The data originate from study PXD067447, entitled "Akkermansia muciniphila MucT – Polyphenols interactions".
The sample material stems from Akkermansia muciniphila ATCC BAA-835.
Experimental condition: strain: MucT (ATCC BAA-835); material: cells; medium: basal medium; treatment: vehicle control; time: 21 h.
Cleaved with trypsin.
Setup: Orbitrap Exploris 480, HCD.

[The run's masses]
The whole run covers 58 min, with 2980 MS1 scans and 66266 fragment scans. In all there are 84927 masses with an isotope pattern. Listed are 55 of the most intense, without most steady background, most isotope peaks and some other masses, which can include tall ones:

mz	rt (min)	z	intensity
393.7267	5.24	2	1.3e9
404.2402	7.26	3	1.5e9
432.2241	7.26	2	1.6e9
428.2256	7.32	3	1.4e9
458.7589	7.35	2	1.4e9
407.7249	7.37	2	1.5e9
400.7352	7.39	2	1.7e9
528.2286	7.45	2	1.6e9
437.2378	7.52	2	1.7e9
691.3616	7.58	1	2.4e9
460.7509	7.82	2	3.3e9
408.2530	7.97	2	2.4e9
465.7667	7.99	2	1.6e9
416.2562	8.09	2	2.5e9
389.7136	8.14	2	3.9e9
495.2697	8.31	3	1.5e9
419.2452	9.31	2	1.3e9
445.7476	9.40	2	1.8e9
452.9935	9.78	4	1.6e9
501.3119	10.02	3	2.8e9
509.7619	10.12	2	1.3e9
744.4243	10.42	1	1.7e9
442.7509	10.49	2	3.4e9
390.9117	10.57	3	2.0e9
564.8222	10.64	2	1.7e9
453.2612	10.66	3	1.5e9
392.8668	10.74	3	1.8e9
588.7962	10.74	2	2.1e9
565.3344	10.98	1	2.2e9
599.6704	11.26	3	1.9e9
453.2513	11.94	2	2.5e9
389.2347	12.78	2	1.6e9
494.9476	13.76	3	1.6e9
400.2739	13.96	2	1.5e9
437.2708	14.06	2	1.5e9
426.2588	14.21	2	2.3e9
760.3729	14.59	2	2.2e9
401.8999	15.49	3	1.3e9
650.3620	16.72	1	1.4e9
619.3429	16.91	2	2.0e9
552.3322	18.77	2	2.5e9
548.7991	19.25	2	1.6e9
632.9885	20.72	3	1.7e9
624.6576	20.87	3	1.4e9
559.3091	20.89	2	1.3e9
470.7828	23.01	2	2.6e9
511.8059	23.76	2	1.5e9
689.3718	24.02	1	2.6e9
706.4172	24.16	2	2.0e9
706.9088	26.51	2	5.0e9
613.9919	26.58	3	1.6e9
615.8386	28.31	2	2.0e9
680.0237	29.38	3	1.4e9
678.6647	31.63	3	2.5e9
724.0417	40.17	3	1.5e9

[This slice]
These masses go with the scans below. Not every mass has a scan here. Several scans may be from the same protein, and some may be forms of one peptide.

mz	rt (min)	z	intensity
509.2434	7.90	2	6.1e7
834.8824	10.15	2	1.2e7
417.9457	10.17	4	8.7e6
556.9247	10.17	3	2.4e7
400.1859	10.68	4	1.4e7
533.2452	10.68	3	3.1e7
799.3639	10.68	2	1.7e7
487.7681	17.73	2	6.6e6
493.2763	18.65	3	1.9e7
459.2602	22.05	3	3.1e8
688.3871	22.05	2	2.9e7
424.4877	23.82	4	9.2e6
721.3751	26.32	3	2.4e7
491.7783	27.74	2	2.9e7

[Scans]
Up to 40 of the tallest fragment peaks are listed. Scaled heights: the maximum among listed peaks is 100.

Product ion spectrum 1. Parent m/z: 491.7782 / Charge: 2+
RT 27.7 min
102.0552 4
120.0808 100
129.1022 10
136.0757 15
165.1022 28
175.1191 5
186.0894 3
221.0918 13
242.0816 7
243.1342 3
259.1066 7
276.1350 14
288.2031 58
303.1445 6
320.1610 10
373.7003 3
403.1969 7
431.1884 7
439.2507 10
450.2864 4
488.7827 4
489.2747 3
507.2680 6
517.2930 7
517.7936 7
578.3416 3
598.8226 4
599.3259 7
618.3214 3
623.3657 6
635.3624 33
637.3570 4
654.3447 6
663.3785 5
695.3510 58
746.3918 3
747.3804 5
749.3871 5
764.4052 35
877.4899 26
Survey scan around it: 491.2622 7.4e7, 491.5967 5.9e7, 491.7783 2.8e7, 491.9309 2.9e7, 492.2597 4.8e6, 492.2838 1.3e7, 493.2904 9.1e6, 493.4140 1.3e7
Rank 1: YRFLDLR (likely, 65%); alternatively none of these (unlikely, 35%)
From: Aspartate--tRNA(Asp/Asn) ligase (aspS, B2UKU7), if the peptide is right
Fragment matches:
- 175.1191: y1 +R
- 288.2031: y2 +L
- 663.3785: y5 +FLD
- 695.3510: b5
- 303.1445: b2-NH3
- 439.2507: a3
- 120.0808: immonium F
- 136.0757: immonium Y
Likely co-fragmented peptide: FQYGVLEGQFRK (3+, m/z 491.26): b2 276.1350, y4 578.3416, y5 635.3624, y6 764.4052, y7 877.4899

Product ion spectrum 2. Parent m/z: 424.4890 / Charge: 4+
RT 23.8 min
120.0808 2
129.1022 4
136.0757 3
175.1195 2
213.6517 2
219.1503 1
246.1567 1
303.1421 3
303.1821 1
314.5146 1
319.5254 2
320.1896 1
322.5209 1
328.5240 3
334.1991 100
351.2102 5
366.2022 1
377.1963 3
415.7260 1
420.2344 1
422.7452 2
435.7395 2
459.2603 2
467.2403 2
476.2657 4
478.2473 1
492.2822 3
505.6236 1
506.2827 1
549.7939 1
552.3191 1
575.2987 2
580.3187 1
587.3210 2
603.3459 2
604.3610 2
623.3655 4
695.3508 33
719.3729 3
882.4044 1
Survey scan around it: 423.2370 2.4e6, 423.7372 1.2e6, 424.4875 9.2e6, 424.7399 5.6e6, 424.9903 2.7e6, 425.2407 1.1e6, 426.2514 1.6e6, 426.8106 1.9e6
Rank 1: YRFLDLRRPTMAR (confident, 99%)
From: Aspartate--tRNA(Asp/Asn) ligase (aspS, B2UKU7)
Fragment matches:
- 175.1195: y1 +R
- 246.1567: y2 +A
- 377.1963: y3 +M
- 478.2473: y4 +T
- 575.2987: y5 +P
- 366.2022: y6^2 +R
- 334.1991: y8^3 +LR
- 459.2603: y11^3 +FLD
- 467.2403: b3 +YRF
- 580.3187: b4 +L
- 695.3508: b5 +D
- 435.7395: y7-NH3^2
- 492.2822: y8-NH3^2
- 549.7939: y9-NH3^2
- 303.1421: b2-NH3
- 420.2344: precursor-NH3^4
- 120.0808: immonium F
- 136.0757: immonium Y

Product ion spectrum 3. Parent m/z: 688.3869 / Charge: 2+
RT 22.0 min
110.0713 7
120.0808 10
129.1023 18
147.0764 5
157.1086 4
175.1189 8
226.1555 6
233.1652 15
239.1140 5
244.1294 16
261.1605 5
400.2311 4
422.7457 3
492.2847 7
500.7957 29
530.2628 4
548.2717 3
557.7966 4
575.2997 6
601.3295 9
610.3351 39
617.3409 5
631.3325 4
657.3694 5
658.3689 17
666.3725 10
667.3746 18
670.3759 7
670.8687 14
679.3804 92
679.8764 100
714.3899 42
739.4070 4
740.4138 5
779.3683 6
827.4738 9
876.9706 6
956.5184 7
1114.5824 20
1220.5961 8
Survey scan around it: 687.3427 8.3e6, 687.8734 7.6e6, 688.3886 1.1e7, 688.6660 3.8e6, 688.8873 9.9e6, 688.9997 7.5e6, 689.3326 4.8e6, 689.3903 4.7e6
Rank 1: FLDLRRPTMAR (probable, 90%)
From: Aspartate--tRNA(Asp/Asn) ligase (aspS, B2UKU7)
Fragment matches:
- 175.1189: y1 +R
- 575.2997: y5
- 500.7957: y8^2 +LRR
- 261.1605: b2 +FL
- 601.3295: b10^2
- 157.1086: y1-H2O
- 492.2847: y8-NH3^2
- 233.1652: a2
- 679.3804: precursor-H2O^2
- 679.8764: precursor-NH3^2
- 120.0808: immonium F

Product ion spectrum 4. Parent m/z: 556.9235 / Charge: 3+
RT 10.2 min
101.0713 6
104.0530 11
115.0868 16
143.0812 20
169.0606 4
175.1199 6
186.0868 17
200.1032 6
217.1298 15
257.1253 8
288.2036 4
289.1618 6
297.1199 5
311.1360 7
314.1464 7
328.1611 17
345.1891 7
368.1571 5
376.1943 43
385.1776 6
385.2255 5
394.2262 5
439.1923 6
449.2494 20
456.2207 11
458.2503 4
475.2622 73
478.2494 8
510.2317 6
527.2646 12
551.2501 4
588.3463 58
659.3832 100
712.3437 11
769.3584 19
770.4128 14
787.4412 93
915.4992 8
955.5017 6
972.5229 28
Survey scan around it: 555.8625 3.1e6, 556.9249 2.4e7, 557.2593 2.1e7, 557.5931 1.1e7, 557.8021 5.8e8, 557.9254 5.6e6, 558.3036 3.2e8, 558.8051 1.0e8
Rank 1: MNSYRTHTC(pam)SELR (unlikely, 35%); alternatively none of these (likely, 65%)
From: Aspartate--tRNA(Asp/Asn) ligase (aspS, B2UKU7), if the peptide is right
Fragment matches:
- 175.1199: y1 +R
- 288.2036: y2 +L
- 712.3437: y11^2
- 769.3584: y12^2 +N
- 551.2501: precursor-NH3^3
- 104.0530: immonium M

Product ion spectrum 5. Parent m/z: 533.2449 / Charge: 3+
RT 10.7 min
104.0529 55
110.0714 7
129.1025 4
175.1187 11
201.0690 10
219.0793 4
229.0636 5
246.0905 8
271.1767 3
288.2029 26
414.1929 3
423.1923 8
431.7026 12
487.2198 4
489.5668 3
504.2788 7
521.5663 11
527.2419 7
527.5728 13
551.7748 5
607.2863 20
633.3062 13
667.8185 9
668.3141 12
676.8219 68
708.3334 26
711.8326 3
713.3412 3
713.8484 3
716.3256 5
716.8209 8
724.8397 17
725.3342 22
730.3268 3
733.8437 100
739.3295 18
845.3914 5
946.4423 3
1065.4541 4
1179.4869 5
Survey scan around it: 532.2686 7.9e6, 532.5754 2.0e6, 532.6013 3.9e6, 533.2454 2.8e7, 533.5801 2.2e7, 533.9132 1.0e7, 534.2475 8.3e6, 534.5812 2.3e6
Rank 1: MNSYRTHTCSELR (confident, 99%)
From: Aspartate--tRNA(Asp/Asn) ligase (aspS, B2UKU7)
Fragment matches:
- 175.1187: y1 +R
- 288.2029: y2 +L
- 504.2788: y4 +SE
- 607.2863: y5 +C
- 708.3334: y6 +T
- 845.3914: y7 +H
- 946.4423: y8 +T
- 551.7748: y9^2 +R
- 633.3062: y10^2 +Y
- 676.8219: y11^2 +S
- 733.8437: y12^2 +N
- 489.5668: y12^3
- 246.0905: b2 +MN
- 271.1767: y2-NH3
- 414.1929: y7-H2O^2
- 667.8185: y11-H2O^2
- 668.3141: y11-NH3^2
- 724.8397: y12-H2O^2
- 725.3342: y12-NH3^2
- 229.0636: b2-NH3
- 487.2198: b8-H2O^2
- 527.2419: precursor-H2O^3
- 527.5728: precursor-NH3^3
- 104.0529: immonium M
- 110.0714: immonium H

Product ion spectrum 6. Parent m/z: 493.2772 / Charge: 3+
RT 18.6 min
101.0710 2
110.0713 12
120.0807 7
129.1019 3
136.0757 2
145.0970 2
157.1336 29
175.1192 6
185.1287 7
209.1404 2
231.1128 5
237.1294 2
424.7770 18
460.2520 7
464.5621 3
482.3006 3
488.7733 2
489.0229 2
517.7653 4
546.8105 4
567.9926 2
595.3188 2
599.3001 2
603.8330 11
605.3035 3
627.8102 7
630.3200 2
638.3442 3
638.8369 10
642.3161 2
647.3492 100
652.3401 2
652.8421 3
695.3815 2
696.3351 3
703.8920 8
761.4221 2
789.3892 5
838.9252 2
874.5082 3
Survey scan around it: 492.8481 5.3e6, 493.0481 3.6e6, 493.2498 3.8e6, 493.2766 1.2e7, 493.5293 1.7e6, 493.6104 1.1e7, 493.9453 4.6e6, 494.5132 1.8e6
Rank 1: ALSNEDLRLKYR (confident, 99%)
From: Aspartate--tRNA(Asp/Asn) ligase (aspS, B2UKU7)
Fragment matches:
- 175.1192: y1 +R
- 424.7770: y6^2
- 546.8105: y8^2 +ED
- 603.8330: y9^2 +N
- 647.3492: y10^2 +S
- 703.8920: y11^2 +L
- 185.1287: b2 +AL
- 595.3188: y9-NH3^2
- 638.3442: y10-H2O^2
- 638.8369: y10-NH3^2
- 695.3815: y11-NH3^2
- 157.1336: a2
- 136.0757: immonium Y

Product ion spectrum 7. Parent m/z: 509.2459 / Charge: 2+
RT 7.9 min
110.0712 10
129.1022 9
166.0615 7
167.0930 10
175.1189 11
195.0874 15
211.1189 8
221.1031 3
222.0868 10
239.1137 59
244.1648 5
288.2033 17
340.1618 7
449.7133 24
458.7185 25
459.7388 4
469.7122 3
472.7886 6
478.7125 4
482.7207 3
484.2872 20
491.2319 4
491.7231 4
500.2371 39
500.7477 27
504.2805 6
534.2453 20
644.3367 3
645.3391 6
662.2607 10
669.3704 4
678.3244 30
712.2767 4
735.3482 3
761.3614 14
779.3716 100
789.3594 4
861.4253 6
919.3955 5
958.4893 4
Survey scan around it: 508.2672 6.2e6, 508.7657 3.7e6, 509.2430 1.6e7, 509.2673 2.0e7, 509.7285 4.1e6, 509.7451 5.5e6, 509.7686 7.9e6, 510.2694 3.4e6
Relative to scan 5, the neutral mass is about 580.24 Da lighter. Recurring here: scan 5's y1, y2 and y4.
Rank 1: THTC(pam)SELR (likely, 75%); alternatively none of these (unlikely, 25%)
From: Aspartate--tRNA(Asp/Asn) ligase (aspS, B2UKU7), if the peptide is right
Fragment matches:
- 175.1189: y1 +R
- 288.2033: y2 +L
- 504.2805: y4 +SE
- 678.3244: y5 +C(pam)
- 779.3716: y6 +T
- 458.7185: y7^2 +H
- 239.1137: b2 +TH
- 340.1618: b3 +T
- 761.3614: y6-H2O
- 449.7133: y7-H2O^2
- 221.1031: b2-H2O
- 712.2767: b6-H2O
- 211.1189: a2
- 500.2371: precursor-H2O^2
- 110.0712: immonium H

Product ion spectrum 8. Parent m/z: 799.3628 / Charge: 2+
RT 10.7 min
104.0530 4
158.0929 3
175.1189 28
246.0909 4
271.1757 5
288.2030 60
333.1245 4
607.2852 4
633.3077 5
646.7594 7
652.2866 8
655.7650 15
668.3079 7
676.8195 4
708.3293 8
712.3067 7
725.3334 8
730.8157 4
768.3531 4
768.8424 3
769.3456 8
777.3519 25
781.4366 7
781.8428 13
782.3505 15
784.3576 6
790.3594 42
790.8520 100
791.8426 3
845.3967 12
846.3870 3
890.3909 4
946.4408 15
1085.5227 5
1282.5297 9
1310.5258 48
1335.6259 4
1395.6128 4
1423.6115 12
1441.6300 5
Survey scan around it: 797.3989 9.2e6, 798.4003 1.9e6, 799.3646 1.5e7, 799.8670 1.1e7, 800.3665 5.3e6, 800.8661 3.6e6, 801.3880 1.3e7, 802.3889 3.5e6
The same neutral mass as scan 5, at another charge and at about the same time. Recurring here: scan 5's y1, y2, y5, y6, y7, y8, y10^2 and y11^2.
Rank 1: MNSYRTHTCSELR (confident, 99%)
From: Aspartate--tRNA(Asp/Asn) ligase (aspS, B2UKU7)
Fragment matches:
- 175.1189: y1 +R
- 288.2030: y2 +L
- 607.2852: y5 +CSE
- 708.3293: y6 +T
- 845.3967: y7 +H
- 946.4408: y8 +T
- 633.3077: y10^2 +YR
- 676.8195: y11^2 +S
- 246.0909: b2 +MN
- 333.1245: b3 +S
- 652.2866: b5 +YR
- 890.3909: b7 +TH
- 1310.5258: b11
- 655.7650: b11^2
- 1423.6115: b12 +L
- 712.3067: b12^2
- 158.0929: y1-NH3
- 271.1757: y2-NH3
- 1085.5227: y9-NH3
- 1335.6259: y11-NH3
- 668.3079: y11-NH3^2
- 725.3334: y12-NH3^2
- 646.7594: b11-H2O^2
- 1282.5297: a11
- 1395.6128: a12
- 790.3594: precursor-H2O^2
- 790.8520: precursor-NH3^2
- 104.0530: immonium M

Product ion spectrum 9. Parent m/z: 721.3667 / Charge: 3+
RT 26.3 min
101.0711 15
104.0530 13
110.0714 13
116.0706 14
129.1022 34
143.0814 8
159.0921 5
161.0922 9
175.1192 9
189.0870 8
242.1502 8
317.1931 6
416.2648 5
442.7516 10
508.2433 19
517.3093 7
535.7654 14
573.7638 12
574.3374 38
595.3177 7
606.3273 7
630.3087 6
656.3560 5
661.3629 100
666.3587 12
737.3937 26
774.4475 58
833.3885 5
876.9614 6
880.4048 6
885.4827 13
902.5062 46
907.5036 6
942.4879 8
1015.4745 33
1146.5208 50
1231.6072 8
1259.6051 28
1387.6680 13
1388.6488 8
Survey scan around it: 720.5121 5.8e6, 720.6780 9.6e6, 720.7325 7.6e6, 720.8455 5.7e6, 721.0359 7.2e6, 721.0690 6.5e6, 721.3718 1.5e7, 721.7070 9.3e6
Rank 1: ASQQLRSEDMIQISGTVAAR isolated at M+1 (probable, 90%)
From: Aspartate--tRNA(Asp/Asn) ligase (aspS, B2UKU7)
Fragment matches:
- 175.1192: y1 +R
- 317.1931: y3 +AA
- 416.2648: y4 +V
- 517.3093: y5 +T
- 661.3629: y7 +SG
- 774.4475: y8 +I
- 902.5062: y9 +Q
- 1015.4745: b9
- 508.2433: b9^2
- 1146.5208: b10 +M
- 573.7638: b10^2
- 1259.6051: b11 +I
- 630.3087: b11^2
- 1387.6680: b12 +Q
- 885.4827: y9-NH3
- 442.7516: y9-H2O^2
- 1231.6072: a11
- 143.0814: AA internal
- 242.1502: QL internal
- 101.0711: immonium Q
- 104.0530: immonium M

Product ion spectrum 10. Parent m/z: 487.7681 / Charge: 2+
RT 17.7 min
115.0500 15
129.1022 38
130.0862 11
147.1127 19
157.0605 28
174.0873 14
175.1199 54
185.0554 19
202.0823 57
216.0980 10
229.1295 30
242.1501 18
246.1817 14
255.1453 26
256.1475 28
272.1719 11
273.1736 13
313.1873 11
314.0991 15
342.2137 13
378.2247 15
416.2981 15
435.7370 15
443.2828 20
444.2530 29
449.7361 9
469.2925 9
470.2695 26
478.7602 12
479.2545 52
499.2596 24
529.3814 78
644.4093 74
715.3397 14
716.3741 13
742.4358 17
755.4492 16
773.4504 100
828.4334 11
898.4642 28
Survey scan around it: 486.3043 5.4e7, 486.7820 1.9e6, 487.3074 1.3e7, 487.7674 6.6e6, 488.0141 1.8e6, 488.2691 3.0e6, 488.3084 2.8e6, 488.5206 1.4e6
Rank 1: SNEDLRLK (confident, 99%)
From: Aspartate--tRNA(Asp/Asn) ligase (aspS, B2UKU7)
Fragment matches:
- 147.1127: y1 +K
- 416.2981: y3 +RL
- 529.3814: y4 +L
- 644.4093: y5 +D
- 773.4504: y6 +E
- 444.2530: y7^2 +N
- 202.0823: b2 +SN
- 715.3397: b6
- 129.1022: y1-H2O
- 130.0862: y1-NH3
- 755.4492: y6-H2O
- 378.2247: y6-H2O^2
- 435.7370: y7-NH3^2
- 185.0554: b2-NH3
- 314.0991: b3-NH3
- 174.0873: a2
- 478.7602: precursor-H2O^2
- 479.2545: precursor-NH3^2

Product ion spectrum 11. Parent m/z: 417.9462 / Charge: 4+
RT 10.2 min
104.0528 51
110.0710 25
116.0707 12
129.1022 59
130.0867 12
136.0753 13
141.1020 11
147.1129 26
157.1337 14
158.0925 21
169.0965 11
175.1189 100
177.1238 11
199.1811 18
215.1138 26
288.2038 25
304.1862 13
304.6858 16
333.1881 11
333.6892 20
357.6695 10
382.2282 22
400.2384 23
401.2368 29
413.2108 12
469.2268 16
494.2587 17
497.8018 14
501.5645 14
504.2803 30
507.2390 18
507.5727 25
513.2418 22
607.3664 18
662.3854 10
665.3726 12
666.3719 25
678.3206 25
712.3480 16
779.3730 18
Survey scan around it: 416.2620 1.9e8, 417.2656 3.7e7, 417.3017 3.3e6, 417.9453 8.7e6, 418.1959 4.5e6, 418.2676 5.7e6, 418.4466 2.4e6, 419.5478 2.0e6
Relative to scan 5, this peptide measures about 71.04 Da heavier. Recurring here: scan 5's y1, y2 and y4. Moved by the same mass, divided by the ion's charge: scan 5's y5 to 678.3206, y6 to 779.3730, y11^2 to 712.3480, y12^3 to 513.2418.
Rank 1: MNSYRTHTC(pam)SELR (probable, 90%)
From: Aspartate--tRNA(Asp/Asn) ligase (aspS, B2UKU7)
Fragment matches:
- 175.1189: y1 +R
- 288.2038: y2 +L
- 504.2803: y4 +SE
- 678.3206: y5 +C(pam)
- 779.3730: y6 +T
- 712.3480: y11^2
- 513.2418: y12^3 +N
- 158.0925: y1-NH3
- 104.0528: immonium M
- 110.0710: immonium H
- 136.0753: immonium Y

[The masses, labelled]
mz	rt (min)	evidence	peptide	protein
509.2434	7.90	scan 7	THTC(pam)SELR (uncertain)	aspS, if the peptide is right
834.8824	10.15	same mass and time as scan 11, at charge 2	MNSYRTHTC(pam)SELR	aspS
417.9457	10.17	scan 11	MNSYRTHTC(pam)SELR	aspS
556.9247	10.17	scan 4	MNSYRTHTC(pam)SELR (only a guess)	aspS, if the peptide is right
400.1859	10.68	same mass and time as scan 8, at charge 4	MNSYRTHTCSELR	aspS
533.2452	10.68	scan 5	MNSYRTHTCSELR	aspS
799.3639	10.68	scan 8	MNSYRTHTCSELR	aspS
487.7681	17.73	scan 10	SNEDLRLK	aspS
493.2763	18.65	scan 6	ALSNEDLRLKYR	aspS
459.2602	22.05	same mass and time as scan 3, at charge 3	FLDLRRPTMAR	aspS
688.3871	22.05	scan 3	FLDLRRPTMAR	aspS
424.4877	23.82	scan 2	YRFLDLRRPTMAR	aspS
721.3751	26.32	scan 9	ASQQLRSEDMIQISGTVAAR isolated at M+1	aspS
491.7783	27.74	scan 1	YRFLDLR (uncertain)	aspS, if the peptide is right

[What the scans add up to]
- Scans 2, 3, 5, 6, 8, 9, 10 and 11: 6 peptides of Aspartate--tRNA(Asp/Asn) ligase (aspS, B2UKU7). These scans cover residues 1-13, 63-82 and 123-145 of its 597 residues. Scans 1, 4 and 7 may belong here too.